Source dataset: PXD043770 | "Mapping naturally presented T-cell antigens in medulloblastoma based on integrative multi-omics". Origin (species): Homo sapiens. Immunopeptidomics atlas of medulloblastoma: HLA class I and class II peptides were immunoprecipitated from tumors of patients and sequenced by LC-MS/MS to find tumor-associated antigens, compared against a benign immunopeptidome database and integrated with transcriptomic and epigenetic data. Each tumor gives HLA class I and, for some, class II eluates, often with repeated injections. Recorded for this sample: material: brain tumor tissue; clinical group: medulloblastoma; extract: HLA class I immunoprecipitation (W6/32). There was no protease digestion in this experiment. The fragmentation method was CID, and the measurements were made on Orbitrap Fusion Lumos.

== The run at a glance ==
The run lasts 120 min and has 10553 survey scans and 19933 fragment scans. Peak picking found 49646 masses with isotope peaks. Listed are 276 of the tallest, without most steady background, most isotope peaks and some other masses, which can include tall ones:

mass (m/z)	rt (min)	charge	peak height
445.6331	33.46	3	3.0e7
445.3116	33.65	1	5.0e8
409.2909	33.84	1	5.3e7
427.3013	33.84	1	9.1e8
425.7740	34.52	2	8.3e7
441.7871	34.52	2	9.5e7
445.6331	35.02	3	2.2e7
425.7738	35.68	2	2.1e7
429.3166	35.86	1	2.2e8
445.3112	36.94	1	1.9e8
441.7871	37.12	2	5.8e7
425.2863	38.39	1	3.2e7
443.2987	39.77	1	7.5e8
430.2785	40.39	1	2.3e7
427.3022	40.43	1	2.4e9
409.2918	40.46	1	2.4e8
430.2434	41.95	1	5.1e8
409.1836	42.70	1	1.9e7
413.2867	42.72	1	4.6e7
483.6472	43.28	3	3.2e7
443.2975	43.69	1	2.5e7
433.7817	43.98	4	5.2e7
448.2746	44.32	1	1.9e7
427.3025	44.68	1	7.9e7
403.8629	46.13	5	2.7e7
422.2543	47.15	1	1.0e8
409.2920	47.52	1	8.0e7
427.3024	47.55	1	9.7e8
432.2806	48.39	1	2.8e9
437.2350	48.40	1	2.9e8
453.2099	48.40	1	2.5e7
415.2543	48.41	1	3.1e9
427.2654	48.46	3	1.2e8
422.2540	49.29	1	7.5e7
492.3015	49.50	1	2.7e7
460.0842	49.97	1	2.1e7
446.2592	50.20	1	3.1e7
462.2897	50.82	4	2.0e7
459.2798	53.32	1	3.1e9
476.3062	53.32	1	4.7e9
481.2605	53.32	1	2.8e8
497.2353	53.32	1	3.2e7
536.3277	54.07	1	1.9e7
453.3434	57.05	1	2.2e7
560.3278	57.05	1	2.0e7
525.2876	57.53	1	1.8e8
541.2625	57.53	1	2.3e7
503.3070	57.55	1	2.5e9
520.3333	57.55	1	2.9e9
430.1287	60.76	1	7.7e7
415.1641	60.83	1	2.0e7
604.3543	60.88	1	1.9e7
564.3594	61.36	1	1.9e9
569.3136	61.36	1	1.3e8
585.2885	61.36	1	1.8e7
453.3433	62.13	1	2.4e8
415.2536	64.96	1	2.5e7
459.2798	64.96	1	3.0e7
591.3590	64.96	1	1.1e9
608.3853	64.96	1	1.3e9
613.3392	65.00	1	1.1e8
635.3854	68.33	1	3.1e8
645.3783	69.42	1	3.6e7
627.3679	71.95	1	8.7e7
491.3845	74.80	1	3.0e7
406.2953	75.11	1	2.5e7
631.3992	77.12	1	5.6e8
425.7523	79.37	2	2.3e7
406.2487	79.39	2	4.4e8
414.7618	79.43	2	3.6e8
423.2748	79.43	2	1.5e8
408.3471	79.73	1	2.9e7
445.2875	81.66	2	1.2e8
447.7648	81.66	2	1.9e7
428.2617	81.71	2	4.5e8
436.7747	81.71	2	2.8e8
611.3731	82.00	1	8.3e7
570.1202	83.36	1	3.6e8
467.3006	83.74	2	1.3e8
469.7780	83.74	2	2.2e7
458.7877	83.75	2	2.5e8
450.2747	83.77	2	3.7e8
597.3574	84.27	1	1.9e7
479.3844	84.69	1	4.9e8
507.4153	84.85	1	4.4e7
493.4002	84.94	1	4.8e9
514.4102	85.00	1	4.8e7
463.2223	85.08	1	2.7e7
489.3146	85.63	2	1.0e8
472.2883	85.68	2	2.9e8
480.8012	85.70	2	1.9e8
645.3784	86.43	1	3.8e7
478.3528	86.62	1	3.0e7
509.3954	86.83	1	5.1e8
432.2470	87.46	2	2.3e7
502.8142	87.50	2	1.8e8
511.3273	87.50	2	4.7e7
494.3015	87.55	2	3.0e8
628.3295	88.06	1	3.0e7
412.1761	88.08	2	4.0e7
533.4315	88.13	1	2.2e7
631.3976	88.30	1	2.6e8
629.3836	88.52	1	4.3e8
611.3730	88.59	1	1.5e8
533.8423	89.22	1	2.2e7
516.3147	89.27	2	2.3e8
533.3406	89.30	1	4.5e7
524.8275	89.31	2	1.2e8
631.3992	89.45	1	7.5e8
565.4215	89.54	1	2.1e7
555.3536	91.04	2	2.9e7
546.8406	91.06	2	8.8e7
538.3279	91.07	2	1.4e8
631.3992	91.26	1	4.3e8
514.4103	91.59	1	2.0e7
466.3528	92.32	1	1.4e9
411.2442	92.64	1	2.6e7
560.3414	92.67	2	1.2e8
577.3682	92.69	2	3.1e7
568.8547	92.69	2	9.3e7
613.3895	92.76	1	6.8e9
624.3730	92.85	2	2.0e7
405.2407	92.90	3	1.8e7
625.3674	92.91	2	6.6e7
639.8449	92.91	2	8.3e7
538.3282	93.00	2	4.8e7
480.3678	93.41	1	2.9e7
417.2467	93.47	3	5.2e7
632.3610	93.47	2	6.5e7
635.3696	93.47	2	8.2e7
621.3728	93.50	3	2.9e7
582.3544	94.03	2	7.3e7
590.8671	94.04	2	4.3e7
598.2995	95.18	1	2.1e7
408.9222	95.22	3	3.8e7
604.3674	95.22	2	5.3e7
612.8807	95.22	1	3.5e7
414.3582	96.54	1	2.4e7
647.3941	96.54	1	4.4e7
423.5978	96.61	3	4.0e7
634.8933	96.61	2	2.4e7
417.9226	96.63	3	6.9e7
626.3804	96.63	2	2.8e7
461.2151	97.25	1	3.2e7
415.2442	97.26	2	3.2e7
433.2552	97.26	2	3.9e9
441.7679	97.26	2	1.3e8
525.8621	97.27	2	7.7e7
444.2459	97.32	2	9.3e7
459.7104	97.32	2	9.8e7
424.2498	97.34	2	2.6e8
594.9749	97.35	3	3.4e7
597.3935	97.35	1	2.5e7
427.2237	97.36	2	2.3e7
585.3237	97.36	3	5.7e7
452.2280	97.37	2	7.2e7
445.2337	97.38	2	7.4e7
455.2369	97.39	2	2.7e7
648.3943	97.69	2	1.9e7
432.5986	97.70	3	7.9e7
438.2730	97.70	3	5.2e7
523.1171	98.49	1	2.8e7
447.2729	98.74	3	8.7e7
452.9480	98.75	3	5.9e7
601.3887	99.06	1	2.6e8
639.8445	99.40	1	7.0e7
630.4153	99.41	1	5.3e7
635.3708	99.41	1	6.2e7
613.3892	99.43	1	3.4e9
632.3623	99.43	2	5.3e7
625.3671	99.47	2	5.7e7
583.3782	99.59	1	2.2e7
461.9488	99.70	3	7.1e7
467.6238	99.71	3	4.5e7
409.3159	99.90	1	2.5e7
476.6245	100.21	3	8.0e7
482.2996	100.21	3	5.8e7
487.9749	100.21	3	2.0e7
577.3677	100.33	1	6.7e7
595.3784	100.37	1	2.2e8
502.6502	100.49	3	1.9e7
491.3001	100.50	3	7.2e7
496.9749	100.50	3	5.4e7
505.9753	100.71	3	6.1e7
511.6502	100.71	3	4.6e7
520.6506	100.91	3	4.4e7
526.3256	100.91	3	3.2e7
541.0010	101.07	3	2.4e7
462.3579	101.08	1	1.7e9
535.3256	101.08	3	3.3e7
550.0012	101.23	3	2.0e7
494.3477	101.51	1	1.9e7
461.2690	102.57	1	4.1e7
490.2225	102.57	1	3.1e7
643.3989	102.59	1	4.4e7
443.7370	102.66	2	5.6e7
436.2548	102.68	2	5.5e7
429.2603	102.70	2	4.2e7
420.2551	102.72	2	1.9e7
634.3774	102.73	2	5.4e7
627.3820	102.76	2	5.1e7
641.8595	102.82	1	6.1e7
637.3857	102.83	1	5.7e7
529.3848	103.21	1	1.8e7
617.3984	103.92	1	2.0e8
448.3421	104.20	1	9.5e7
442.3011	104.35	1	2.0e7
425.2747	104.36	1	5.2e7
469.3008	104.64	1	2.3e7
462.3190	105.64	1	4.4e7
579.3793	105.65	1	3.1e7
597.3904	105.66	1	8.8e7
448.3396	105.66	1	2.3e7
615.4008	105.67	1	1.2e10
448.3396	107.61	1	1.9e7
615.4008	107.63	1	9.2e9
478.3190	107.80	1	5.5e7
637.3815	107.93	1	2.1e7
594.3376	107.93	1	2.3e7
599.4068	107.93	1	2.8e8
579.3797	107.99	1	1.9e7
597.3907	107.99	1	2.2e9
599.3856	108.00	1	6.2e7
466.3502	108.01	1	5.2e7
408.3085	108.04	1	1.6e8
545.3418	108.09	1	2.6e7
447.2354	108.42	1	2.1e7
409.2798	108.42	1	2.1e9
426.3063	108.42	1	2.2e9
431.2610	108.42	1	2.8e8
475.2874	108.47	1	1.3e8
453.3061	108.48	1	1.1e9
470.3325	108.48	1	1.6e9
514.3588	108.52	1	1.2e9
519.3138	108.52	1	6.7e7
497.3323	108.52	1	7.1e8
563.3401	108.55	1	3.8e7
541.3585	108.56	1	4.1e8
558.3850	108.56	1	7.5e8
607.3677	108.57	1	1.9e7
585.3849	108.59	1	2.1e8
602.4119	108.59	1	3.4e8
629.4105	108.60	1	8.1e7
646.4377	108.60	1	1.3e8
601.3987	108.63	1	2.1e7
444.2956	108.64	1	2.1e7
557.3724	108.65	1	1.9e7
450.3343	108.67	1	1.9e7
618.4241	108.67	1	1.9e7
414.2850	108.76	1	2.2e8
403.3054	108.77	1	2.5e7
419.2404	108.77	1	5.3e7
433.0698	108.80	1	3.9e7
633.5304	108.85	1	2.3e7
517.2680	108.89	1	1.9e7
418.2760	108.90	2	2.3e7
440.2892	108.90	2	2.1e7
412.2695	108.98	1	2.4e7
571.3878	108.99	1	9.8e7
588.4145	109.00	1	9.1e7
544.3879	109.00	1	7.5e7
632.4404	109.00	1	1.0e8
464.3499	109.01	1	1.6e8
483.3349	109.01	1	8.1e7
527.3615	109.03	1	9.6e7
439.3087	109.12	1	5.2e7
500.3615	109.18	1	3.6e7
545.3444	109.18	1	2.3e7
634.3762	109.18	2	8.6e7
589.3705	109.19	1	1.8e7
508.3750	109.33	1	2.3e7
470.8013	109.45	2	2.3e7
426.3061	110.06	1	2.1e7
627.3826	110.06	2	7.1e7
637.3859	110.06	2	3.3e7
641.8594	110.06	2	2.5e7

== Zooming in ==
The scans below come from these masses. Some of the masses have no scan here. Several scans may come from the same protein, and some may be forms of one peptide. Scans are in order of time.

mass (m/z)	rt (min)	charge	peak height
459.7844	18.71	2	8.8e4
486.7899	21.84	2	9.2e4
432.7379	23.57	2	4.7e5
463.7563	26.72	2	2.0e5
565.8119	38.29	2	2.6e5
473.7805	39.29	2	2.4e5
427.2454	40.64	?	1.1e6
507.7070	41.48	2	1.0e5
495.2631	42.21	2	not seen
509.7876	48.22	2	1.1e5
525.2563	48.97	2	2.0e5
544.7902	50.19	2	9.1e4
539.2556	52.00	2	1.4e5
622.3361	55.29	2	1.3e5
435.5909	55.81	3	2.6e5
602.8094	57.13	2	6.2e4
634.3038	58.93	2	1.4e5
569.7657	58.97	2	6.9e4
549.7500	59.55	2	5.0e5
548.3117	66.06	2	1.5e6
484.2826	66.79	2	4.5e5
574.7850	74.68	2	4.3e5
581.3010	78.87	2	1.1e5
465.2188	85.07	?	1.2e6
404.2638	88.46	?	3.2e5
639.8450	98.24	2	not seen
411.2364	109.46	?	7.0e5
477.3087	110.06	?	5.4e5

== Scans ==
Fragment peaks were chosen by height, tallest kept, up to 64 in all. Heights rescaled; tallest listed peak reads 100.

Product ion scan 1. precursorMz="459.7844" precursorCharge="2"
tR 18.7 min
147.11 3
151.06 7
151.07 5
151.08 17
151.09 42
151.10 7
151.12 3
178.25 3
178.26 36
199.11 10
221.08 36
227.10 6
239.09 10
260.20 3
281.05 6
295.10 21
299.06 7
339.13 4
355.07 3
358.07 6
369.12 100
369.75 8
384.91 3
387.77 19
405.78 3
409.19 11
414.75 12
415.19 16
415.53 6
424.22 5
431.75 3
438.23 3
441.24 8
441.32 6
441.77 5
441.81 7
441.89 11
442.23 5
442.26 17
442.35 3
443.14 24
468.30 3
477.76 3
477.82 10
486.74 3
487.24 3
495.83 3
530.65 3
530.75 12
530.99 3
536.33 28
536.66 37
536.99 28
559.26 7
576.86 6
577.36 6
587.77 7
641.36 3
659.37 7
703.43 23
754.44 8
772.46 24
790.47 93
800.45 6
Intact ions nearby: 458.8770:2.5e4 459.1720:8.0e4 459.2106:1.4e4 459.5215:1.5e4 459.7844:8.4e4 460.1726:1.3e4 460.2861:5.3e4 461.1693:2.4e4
Best candidate: KSGTTIALK
Match confidence: good
Runners-up: none
Peak assignments: 147.11 y1; 199.11 b2-NH3; 260.20 y2; 641.36 b7-H2O; 659.37 b7; 703.43 y7; 754.44 b8-H2O; 772.46 b8; 790.47 y8

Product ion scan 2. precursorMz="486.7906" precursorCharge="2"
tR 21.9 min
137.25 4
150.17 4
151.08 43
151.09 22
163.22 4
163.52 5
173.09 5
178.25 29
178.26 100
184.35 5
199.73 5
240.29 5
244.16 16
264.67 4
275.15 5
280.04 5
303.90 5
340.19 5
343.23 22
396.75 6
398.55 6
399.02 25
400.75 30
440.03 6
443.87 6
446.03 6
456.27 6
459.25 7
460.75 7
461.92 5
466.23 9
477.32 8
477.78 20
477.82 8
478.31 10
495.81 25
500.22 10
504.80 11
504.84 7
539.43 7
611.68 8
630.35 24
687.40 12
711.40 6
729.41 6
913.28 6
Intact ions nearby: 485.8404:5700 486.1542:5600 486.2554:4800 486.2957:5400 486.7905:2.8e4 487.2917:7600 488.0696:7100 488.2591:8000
Best candidate: ATLTKDVPK
Match confidence: firm
Runners-up: none
Peak assignments: 173.09 b2; 244.16 y2; 343.23 y3; 400.75 y7++; 477.78 p-H2O++; 630.35 b6; 687.40 y6; 711.40 b7-H2O; 729.41 b7

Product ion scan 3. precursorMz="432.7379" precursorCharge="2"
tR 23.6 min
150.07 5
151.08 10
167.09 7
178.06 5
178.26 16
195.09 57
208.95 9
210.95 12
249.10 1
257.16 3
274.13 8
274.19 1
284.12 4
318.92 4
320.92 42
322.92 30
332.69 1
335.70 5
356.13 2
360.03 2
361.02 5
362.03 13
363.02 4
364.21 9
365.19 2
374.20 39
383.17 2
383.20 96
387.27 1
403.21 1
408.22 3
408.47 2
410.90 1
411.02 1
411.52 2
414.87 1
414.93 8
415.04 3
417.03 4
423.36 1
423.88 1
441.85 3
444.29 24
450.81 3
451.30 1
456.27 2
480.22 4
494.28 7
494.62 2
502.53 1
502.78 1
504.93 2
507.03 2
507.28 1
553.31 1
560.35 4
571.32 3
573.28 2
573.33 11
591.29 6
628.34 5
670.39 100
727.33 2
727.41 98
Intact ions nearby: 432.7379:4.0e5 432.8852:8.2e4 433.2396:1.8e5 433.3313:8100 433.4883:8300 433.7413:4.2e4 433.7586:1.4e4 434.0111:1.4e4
Best candidate: HGPEGLRV
Match confidence: firm
Runners-up: none
Peak assignments: 167.09 a2; 195.09 b2; 257.16 y2-NH3; 274.13 b3-H2O; 274.19 y2; 284.12 int GPE; 335.70 y6++; 364.21 y7++; 365.19 b7-H2O++; 374.20 b7++; 387.27 y3; 444.29 y4; 553.31 int PEGLR; 573.28 b6-H2O; 573.33 y5; 591.29 b6; 670.39 y6; 727.41 y7

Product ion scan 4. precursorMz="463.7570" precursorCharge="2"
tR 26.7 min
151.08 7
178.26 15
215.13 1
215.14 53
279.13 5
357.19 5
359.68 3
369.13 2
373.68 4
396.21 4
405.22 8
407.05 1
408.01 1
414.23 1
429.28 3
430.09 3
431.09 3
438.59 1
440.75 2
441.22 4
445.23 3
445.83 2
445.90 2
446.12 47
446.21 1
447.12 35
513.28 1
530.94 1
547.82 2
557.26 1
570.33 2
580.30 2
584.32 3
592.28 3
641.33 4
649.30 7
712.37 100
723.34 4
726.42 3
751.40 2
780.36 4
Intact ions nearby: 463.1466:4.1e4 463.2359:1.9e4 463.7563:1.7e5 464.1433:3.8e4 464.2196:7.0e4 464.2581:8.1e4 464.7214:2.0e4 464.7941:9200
Best candidate: AERVGAGAPV
Match confidence: firm
Runners-up: none
Peak assignments: 215.14 y2; 357.19 b3; 396.21 b9-H2O++; 405.22 b9++; 414.23 y5; 513.28 b5; 570.33 y7; 584.32 b6; 641.33 b7; 712.37 b8; 726.42 y8
Looks chimeric with: FGGRSSGPY (2+), giving 279.13 y2; 592.28 b6; 649.30 b7; 723.34 y7; 780.36 y8

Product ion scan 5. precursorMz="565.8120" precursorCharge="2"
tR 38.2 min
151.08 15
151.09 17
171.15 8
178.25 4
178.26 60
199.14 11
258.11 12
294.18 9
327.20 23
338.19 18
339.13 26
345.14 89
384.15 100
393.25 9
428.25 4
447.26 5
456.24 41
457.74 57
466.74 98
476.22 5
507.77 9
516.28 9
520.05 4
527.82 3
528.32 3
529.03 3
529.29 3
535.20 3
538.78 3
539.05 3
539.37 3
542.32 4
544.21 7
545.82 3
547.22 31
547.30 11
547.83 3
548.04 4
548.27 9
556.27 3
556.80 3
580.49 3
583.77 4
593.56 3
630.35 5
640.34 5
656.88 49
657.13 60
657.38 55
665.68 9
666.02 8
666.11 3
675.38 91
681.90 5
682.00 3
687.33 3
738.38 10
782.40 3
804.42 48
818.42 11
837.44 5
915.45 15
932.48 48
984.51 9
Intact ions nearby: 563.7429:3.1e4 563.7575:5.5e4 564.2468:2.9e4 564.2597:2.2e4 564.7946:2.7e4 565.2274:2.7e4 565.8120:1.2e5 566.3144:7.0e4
Best candidate: VVQEPGQVFK
Match confidence: firm
Runners-up: none
Peak assignments: 171.15 a2; 199.14 b2; 258.11 int QE; 294.18 y2; 327.20 b3; 338.19 y6++; 393.25 y3; 428.25 a4; 456.24 b4; 457.74 y8-H2O++; 466.74 y8++; 516.28 y9++; 556.80 p-H2O++; 675.38 y6; 738.38 b7; 804.42 y7; 837.44 b8; 915.45 y8-NH3; 932.48 y8; 984.51 b9

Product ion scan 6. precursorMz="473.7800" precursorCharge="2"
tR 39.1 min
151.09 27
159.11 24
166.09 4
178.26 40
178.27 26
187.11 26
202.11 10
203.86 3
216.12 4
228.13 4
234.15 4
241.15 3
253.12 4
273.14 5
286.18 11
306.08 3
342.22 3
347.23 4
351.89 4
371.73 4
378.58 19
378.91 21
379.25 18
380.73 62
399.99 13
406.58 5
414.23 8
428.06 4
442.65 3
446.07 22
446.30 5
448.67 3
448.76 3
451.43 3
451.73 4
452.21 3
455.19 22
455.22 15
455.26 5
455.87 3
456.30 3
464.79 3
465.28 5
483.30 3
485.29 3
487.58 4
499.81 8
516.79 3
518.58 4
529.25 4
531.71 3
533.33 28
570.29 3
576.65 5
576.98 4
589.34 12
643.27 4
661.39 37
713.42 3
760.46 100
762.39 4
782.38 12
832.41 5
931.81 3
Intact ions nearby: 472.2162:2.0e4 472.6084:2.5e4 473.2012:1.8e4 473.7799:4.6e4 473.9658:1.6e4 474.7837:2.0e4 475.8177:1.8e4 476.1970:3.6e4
Best candidate: SVVQSVLSK
Match confidence: firm
Runners-up: none
Peak assignments: 159.11 a2; 187.11 b2; 228.13 int VQ; 234.15 y2; 286.18 b3; 347.23 y3; 371.73 y7-H2O++; 380.73 y7++; 414.23 b4; 446.30 y4; 533.33 y5; 661.39 y6; 713.42 b7; 760.46 y7

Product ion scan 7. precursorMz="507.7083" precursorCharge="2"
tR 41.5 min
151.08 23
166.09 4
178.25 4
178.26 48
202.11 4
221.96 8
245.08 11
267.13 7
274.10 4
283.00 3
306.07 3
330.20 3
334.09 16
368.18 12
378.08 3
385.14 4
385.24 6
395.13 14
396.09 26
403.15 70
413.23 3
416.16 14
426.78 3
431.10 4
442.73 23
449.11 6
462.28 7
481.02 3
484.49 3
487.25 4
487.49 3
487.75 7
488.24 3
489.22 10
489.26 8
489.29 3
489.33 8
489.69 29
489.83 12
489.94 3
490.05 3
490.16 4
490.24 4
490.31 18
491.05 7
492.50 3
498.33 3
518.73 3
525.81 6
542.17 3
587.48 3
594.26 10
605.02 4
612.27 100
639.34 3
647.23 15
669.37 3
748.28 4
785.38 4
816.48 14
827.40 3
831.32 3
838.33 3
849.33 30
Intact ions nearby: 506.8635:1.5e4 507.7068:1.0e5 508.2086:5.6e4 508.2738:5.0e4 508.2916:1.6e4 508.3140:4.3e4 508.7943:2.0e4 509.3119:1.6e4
Best candidate: SADEPM[Oxidation]TTF
Match confidence: firm
Runners-up: none
Peak assignments: 166.09 y1; 267.13 y2; 274.10 b3; 368.18 y3; 385.14 b4-H2O; 403.15 b4; 594.26 y5-H2O; 612.27 y5; 647.23 b6; 748.28 b7; 831.32 b8-H2O; 838.33 y7-H2O; 849.33 b8

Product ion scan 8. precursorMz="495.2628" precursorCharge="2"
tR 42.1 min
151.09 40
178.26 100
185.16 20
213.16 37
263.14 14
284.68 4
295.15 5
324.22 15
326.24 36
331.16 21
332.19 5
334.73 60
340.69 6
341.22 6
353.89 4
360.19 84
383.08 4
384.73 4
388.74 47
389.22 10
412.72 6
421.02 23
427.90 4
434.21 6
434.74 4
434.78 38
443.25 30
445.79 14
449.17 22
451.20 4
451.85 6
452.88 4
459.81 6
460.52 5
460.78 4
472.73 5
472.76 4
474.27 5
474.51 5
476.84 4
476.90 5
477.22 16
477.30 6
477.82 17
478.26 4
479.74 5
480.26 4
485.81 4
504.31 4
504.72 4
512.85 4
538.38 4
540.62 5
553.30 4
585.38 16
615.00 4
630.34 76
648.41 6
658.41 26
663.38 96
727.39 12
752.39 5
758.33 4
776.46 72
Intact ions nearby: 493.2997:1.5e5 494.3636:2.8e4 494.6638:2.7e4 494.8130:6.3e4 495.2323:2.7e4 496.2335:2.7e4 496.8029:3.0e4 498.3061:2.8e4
Best candidate: M[Oxidation]VLAQAPIM
Match confidence: speculative
Runners-up: none
Peak assignments: 263.14 y2; 332.19 a3; 360.19 b3; 630.34 b6; 663.38 b7-CH4SO; 727.39 b7; 776.46 b8-CH4SO

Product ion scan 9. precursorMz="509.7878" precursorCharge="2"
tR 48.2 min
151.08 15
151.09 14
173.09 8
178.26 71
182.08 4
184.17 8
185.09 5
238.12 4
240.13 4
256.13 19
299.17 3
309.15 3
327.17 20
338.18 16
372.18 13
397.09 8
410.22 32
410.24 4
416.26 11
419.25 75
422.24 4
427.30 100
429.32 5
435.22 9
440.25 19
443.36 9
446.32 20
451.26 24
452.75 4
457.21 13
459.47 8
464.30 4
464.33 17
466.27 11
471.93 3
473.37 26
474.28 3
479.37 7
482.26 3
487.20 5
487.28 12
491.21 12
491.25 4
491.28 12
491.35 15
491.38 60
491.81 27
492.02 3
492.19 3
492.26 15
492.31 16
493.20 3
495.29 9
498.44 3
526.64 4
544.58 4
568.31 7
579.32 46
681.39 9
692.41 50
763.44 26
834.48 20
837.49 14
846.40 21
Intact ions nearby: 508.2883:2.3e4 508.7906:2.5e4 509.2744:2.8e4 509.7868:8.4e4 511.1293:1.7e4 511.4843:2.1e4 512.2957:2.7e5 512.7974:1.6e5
Best candidate: SPAALQLRY
Match confidence: firm
Runners-up: none
Peak assignments: 182.08 y1; 185.09 b2; 238.12 b3-H2O; 240.13 int PAA; 256.13 b3; 299.17 a4; 309.15 b4-H2O; 327.17 b4; 338.18 y2; 410.24 b8-H2O++; 419.25 b8++; 422.24 b5-H2O; 440.25 b5; 451.26 y3; 466.27 y8++; 568.31 b6; 579.32 y4; 681.39 b7; 692.41 y5; 763.44 y6; 834.48 y7; 837.49 b8

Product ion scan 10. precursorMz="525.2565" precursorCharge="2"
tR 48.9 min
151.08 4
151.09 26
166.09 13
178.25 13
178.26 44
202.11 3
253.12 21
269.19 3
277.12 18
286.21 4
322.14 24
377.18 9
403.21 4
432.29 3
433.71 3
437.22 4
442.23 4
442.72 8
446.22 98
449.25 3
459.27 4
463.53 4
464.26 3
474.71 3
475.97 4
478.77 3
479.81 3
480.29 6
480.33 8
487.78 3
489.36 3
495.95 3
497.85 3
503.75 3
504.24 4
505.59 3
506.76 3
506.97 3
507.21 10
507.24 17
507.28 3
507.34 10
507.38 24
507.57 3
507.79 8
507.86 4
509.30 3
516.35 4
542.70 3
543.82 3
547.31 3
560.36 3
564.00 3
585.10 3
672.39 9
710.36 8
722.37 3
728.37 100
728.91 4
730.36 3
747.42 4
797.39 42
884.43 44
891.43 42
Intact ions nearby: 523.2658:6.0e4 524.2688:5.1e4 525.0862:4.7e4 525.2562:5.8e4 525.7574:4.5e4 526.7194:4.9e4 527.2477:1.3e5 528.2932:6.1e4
Best candidate: SAYPHQLSF
Match confidence: firm
Runners-up: none
Peak assignments: 166.09 y1; 253.12 y2; 322.14 b3; 433.71 b8-H2O++; 437.22 y7-H2O++; 442.72 b8++; 446.22 y7++; 710.36 y6-H2O; 728.37 y6; 797.39 b7; 884.43 b8; 891.43 y7

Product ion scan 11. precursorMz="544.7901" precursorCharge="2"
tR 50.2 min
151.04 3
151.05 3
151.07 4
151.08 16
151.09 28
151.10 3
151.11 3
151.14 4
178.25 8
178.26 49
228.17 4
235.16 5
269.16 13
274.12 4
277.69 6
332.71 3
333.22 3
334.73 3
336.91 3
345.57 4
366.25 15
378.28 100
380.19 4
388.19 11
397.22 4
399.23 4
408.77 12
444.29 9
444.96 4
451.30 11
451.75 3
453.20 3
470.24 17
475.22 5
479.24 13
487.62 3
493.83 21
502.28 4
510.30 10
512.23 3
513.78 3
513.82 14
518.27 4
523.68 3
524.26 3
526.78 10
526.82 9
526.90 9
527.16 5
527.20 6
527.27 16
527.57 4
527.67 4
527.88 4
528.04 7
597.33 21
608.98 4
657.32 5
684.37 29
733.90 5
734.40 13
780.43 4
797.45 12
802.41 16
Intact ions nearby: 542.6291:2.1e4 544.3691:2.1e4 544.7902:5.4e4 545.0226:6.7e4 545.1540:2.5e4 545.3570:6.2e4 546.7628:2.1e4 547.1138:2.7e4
Best candidate: QYLSSIQHL
Match confidence: firm
Runners-up: none
Peak assignments: 269.16 y2; 274.12 b2-H2O; 380.19 y3-NH3; 388.19 b3-NH3; 397.22 y3; 399.23 y7++; 470.24 b8-H2O++; 475.22 b4-NH3; 479.24 b8++; 510.30 y4; 597.33 y5; 684.37 y6; 780.43 y7-NH3; 797.45 y7; 802.41 b7-H2O

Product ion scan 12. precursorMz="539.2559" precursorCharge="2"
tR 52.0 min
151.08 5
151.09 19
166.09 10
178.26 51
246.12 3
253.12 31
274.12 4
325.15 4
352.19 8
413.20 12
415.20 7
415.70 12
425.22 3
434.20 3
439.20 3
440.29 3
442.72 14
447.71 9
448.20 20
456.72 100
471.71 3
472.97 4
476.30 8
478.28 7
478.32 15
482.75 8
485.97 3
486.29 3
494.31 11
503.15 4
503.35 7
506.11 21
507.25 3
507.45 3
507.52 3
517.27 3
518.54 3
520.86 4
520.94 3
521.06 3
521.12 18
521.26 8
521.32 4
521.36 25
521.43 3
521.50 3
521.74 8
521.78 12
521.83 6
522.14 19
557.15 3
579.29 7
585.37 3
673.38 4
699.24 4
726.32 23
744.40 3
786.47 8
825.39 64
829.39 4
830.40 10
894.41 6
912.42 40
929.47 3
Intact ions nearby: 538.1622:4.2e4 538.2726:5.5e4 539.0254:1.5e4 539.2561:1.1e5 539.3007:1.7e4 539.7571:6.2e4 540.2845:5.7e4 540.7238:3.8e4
Best candidate: NVHDIM[Oxidation]VSF
Match confidence: firm
Runners-up: none
Peak assignments: 166.09 y1; 253.12 y2; 352.19 y3; 413.20 b7++; 447.71 b8-H2O++; 448.20 b8-NH3++; 456.72 b8++; 507.25 p-CH4SO++; 579.29 b5; 726.32 b6; 825.39 b7; 894.41 b8-H2O; 912.42 b8

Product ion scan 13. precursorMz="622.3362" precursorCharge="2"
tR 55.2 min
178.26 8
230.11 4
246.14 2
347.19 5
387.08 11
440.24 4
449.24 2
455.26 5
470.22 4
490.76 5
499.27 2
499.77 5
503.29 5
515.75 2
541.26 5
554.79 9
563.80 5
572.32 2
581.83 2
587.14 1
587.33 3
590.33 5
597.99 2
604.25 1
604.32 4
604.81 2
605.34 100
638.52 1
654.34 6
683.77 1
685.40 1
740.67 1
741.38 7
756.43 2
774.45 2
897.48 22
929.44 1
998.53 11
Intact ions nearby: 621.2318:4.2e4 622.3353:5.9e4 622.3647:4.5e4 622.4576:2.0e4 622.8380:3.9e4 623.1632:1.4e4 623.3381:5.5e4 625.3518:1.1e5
Best candidate: [Acetyl]-AEQVALSRTQV
Match confidence: firm
Runners-up: none
Peak assignments: 230.11 int TQ; 246.14 y2; 347.19 y3; 440.24 b8-H2O++; 449.24 b8++; 470.22 b4; 490.76 b9-H2O++; 499.77 b9++; 503.29 y4; 541.26 b5; 554.79 b10-H2O++; 563.80 b10++; 572.32 y5-H2O; 590.33 y5; 654.34 b6; 685.40 y6-H2O; 741.38 b7; 756.43 y7-H2O; 774.45 y7; 897.48 b8; 998.53 b9

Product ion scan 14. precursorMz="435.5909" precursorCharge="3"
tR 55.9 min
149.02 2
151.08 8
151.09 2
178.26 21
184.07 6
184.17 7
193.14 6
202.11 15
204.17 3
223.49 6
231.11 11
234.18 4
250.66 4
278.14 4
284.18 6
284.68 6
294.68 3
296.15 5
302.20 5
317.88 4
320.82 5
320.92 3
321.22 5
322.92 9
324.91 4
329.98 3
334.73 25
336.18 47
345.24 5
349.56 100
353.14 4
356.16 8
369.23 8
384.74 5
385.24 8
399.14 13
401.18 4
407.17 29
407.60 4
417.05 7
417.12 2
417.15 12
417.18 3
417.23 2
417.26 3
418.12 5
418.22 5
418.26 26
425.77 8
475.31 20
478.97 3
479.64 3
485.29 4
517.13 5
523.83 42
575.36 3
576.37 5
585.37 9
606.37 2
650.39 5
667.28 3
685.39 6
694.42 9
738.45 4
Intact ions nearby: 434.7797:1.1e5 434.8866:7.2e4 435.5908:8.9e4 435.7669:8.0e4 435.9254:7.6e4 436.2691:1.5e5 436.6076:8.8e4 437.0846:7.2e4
Best candidate: [Gln->pyro-Glu]-QFPVGRVHRLL
Match confidence: good
Runners-up: none
Peak assignments: 231.11 a2; 349.56 y9+++; 356.16 b3; 417.26 y7-NH3++; 425.77 y7++; 475.31 y8++; 523.83 y9++

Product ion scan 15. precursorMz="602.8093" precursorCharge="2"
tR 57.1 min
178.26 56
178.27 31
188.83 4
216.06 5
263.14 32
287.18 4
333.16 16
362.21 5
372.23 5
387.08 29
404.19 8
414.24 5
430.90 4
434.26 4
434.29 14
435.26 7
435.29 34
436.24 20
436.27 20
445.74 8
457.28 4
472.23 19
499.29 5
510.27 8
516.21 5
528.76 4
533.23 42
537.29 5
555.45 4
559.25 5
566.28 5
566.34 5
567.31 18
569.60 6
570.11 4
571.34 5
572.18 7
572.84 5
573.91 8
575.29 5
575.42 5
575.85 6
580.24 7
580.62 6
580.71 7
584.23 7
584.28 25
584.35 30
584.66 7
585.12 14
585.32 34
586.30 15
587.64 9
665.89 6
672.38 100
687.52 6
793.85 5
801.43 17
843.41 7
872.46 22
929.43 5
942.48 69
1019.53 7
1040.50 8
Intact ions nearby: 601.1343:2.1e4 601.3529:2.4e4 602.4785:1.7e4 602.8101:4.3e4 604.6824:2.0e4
Best candidate: NAFAEPGRVPF
Match confidence: firm
Runners-up: none
Peak assignments: 263.14 y2; 333.16 b3; 362.21 y3; 404.19 b4; 510.27 y9++; 516.21 b5-NH3; 533.23 b5; 672.38 y6; 801.43 y7; 843.41 b8; 872.46 y8; 942.48 b9; 1019.53 y9

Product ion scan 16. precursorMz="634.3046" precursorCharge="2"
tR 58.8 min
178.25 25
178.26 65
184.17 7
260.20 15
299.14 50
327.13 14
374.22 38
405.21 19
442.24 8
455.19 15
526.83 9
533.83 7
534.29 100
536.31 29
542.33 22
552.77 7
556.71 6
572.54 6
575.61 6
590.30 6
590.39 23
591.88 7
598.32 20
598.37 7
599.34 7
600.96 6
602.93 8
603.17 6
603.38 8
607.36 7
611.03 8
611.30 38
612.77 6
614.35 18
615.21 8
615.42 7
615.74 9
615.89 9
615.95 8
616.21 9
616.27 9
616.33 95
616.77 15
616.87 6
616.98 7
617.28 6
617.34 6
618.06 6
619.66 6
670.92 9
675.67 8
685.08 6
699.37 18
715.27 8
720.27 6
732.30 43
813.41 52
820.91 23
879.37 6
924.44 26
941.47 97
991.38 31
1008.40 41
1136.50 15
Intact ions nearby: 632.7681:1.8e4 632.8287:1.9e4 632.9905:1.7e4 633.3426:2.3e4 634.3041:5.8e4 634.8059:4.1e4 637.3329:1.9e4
Best candidate: YYQNYFEKL
Match confidence: firm
Runners-up: none
Peak assignments: 260.20 y2; 299.14 a2; 327.13 b2; 405.21 int FEK; 455.19 b3; 536.31 y4; 552.77 y8++; 699.37 y5; 715.27 b5-NH3; 732.30 b5; 813.41 y6; 879.37 b6; 924.44 y7-NH3; 941.47 y7; 991.38 b7-NH3; 1008.40 b7; 1136.50 b8

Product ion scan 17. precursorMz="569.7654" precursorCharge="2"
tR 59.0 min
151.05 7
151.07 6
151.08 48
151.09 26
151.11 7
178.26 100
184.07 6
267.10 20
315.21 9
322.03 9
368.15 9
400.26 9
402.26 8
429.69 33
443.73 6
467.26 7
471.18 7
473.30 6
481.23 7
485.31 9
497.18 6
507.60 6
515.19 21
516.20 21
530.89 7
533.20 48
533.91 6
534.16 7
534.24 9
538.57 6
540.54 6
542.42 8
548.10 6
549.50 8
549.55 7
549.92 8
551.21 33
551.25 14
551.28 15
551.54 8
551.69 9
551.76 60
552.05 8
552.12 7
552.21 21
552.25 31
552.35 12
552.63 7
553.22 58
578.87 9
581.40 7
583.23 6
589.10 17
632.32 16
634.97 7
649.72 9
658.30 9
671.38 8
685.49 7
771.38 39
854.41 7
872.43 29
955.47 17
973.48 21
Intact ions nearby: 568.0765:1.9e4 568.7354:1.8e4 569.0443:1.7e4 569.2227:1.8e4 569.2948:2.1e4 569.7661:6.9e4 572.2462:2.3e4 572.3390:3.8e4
Best candidate: FPHFEITTM[Oxidation]
Match confidence: firm
Runners-up: none
Peak assignments: 267.10 y2; 368.15 y3; 481.23 y4; 658.30 b5; 771.38 b6; 854.41 b7-H2O; 872.43 b7; 955.47 b8-H2O; 973.48 b8

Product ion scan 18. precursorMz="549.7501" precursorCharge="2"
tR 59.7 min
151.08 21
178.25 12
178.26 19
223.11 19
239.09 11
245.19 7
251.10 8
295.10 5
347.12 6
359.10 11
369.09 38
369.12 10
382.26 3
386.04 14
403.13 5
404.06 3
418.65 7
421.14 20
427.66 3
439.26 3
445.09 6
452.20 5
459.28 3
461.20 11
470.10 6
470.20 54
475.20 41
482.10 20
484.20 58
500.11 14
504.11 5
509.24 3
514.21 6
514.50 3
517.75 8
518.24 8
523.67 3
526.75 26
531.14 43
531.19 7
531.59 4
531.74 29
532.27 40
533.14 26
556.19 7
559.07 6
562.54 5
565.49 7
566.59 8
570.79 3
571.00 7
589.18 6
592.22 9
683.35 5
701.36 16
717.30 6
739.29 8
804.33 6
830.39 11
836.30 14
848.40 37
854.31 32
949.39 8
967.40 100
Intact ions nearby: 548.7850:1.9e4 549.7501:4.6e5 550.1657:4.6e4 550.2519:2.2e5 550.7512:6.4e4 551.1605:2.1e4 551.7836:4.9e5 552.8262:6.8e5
Best candidate: SYM[Oxidation]GHFDLL
Match confidence: firm
Runners-up: none
Peak assignments: 223.11 a2; 245.19 y2; 251.10 b2; 418.65 b7-H2O++; 427.66 b7++; 475.20 b8-H2O++; 484.20 b8++; 517.75 p-CH4SO++; 592.22 b5; 683.35 y6-H2O; 701.36 y6; 739.29 b6; 830.39 y7-H2O; 836.30 b7-H2O; 848.40 y7; 854.31 b7; 949.39 b8-H2O; 967.40 b8

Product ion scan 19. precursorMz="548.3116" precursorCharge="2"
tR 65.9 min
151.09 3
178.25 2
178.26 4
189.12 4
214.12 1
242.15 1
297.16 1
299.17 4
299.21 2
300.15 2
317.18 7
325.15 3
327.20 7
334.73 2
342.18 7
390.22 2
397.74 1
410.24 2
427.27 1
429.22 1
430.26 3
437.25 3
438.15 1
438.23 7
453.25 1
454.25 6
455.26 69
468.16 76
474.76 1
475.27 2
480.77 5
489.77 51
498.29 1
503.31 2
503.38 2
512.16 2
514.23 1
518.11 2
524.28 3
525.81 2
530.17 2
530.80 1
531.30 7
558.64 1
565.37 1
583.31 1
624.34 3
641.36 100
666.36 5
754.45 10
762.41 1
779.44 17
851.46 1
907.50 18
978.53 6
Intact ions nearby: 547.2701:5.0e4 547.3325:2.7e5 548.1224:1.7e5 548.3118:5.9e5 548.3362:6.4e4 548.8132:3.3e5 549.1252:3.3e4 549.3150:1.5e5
Best candidate: QGGVLPNIQAV
Match confidence: firm
Runners-up: none
Peak assignments: 189.12 y2; 214.12 int GGV; 242.15 int IQ; 299.17 y3-H2O; 300.15 y3-NH3; 317.18 y3; 325.15 b4-NH3; 327.20 int GGVL; 342.18 b4; 427.27 a5; 430.26 y4; 437.25 b5-H2O; 438.23 b5-NH3; 453.25 int PNIQ; 455.26 b5; 524.28 int PNIQA; 624.34 y6-NH3; 641.36 y6; 666.36 b7; 754.45 y7; 762.41 b8-NH3; 779.44 b8; 907.50 b9; 978.53 b10

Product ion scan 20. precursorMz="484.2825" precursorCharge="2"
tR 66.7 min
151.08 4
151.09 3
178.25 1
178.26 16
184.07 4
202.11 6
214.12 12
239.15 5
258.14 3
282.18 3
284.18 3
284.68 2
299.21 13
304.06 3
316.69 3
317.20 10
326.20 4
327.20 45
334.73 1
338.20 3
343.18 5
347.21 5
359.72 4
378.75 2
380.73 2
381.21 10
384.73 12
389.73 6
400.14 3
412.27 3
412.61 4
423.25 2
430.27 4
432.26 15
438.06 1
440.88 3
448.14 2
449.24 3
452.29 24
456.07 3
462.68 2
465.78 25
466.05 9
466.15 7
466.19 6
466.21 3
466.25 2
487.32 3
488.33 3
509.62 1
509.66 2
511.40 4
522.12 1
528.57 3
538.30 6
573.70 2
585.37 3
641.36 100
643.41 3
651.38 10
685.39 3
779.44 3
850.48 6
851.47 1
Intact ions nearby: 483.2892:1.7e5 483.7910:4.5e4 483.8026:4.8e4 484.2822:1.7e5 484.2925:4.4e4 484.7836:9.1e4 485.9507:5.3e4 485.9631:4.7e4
Compared with scan 19, the neutral mass is about 128.06 Da lighter. The peaks in common include scan 19's y4 and y6. Shifted by that mass: that scan's b4 to 214.12 (b3 here), b5 to 327.20 (b4 here), b7 to 538.30 (b6 here), b8 to 651.38 (b7 here), b9 to 779.44 (b8 here).
Best candidate: GGVLPNIQAV
Match confidence: firm
Runners-up: none
Peak assignments: 214.12 b3; 299.21 a4; 327.20 b4; 430.27 y4; 538.30 b6; 641.36 y6; 651.38 b7; 779.44 b8; 850.48 b9

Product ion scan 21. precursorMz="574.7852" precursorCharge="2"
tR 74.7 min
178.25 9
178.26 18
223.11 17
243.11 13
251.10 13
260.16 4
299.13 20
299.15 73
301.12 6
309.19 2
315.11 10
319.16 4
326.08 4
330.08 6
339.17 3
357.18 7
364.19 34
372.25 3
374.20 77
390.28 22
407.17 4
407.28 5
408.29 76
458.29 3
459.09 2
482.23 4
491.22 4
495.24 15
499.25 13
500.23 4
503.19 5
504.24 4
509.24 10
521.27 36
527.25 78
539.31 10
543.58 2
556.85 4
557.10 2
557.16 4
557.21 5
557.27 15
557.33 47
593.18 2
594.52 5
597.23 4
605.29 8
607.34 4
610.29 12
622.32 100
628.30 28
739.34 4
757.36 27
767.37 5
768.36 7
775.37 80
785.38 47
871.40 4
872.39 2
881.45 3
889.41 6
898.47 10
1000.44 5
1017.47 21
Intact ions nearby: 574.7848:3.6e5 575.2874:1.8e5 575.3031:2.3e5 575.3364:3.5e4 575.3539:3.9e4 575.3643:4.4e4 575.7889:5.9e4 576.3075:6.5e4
Best candidate: SYIYTFNQL
Match confidence: firm
Runners-up: none
Peak assignments: 223.11 a2; 243.11 int NQ; 251.10 b2; 260.16 y2; 357.18 y3-NH3; 364.19 b3; 374.20 y3; 491.22 int TFNQ; 499.25 a4; 504.24 y4-NH3; 509.24 b4-H2O; 521.27 y4; 527.25 b4; 605.29 y5-NH3; 610.29 b5-H2O; 622.32 y5; 628.30 b5; 757.36 b6-H2O; 767.37 y6-H2O; 768.36 y6-NH3; 775.37 b6; 785.38 y6; 871.40 b7-H2O; 872.39 b7-NH3; 881.45 y7-NH3; 889.41 b7; 898.47 y7; 1000.44 b8-NH3; 1017.47 b8

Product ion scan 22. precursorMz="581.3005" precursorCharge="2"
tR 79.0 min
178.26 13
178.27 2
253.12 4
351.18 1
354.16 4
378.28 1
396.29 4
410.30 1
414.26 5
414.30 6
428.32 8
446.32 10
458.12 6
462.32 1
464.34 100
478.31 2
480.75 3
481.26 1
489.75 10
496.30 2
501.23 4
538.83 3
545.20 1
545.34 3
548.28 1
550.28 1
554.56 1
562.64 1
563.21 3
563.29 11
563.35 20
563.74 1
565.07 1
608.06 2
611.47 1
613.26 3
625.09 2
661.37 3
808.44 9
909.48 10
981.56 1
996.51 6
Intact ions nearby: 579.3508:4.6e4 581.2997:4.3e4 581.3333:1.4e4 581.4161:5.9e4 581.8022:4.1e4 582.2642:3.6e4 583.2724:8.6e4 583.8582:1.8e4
Best candidate: RYLDLFTSF
Match confidence: firm
Runners-up: none
Peak assignments: 253.12 y2; 354.16 y3; 489.75 b8-H2O++; 501.23 y4; 548.28 b4; 661.37 b5; 808.44 b6; 909.48 b7; 996.51 b8

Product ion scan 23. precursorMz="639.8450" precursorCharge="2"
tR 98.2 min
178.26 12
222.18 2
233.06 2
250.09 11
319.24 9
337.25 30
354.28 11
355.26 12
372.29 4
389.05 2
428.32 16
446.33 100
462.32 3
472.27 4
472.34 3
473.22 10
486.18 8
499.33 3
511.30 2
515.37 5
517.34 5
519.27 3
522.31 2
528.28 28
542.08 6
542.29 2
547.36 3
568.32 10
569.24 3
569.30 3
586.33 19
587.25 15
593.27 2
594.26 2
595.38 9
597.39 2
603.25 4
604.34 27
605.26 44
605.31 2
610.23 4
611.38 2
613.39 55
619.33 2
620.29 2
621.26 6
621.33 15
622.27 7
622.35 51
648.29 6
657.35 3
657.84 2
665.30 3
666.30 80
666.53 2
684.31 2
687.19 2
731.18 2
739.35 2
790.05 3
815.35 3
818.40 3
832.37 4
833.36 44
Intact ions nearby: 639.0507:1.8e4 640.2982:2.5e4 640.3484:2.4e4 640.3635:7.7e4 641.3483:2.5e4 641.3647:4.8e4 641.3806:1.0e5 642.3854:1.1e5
Best candidate: no reliable match

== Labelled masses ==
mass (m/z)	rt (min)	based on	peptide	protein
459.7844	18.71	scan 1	KSGTTIALK	DIAPH1
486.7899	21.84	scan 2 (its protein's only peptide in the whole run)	ATLTKDVPK	KAZN (rests on one peptide)
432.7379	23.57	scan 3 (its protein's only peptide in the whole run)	HGPEGLRV	A2M (rests on one peptide)
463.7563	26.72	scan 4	AERVGAGAPV	H2AC14 (or a close relative)
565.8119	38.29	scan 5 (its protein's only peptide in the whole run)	VVQEPGQVFK	XPO6 (rests on one peptide)
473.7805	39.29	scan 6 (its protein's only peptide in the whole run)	SVVQSVLSK	ZNF618 (rests on one peptide)
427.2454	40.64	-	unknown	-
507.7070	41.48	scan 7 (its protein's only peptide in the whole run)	SADEPM[Oxidation]TTF	TCEA1 (or a close relative) (rests on one peptide)
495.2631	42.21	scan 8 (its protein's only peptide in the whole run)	M[Oxidation]VLAQAPIM (only a guess)	SPIN2A (or a close relative), if the peptide is right (rests on one peptide)
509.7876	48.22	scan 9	SPAALQLRY	STOM
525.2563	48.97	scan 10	SAYPHQLSF	SLC24A3
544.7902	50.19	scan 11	QYLSSIQHL	PEX3
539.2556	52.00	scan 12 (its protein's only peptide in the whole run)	NVHDIM[Oxidation]VSF	SHQ1 (rests on one peptide)
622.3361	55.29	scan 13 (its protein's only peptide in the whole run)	[Acetyl]-AEQVALSRTQV	G6PD (rests on one peptide)
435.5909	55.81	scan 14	[Gln->pyro-Glu]-QFPVGRVHRLL	H2AC14 (or a close relative)
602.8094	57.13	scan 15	NAFAEPGRVPF	STAT5B (or a close relative)
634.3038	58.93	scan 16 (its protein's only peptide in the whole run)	YYQNYFEKL	PATL1 (rests on one peptide)
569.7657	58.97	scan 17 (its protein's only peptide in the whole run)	FPHFEITTM[Oxidation]	BCORL1 (rests on one peptide)
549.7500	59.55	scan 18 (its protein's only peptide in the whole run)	SYM[Oxidation]GHFDLL	SF3B5 (rests on one peptide)
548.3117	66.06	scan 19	QGGVLPNIQAV	H2AC14 (or a close relative)
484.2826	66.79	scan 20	GGVLPNIQAV	H2AC14 (or a close relative)
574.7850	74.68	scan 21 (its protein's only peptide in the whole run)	SYIYTFNQL	TRIM58 (rests on one peptide)
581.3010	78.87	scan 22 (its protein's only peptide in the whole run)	RYLDLFTSF	KDELR2 (rests on one peptide)
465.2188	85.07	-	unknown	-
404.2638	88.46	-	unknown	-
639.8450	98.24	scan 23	unknown	-
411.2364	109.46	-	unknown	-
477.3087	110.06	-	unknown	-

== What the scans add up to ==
- Scans 4, 14, 19 and 20: 4 peptides of Histone H2A type 1-J (H2AC14, Q99878). These scans cover residues 25-35, 41-50 and 105-115 of its 128 residues. Each could also come from a close relative.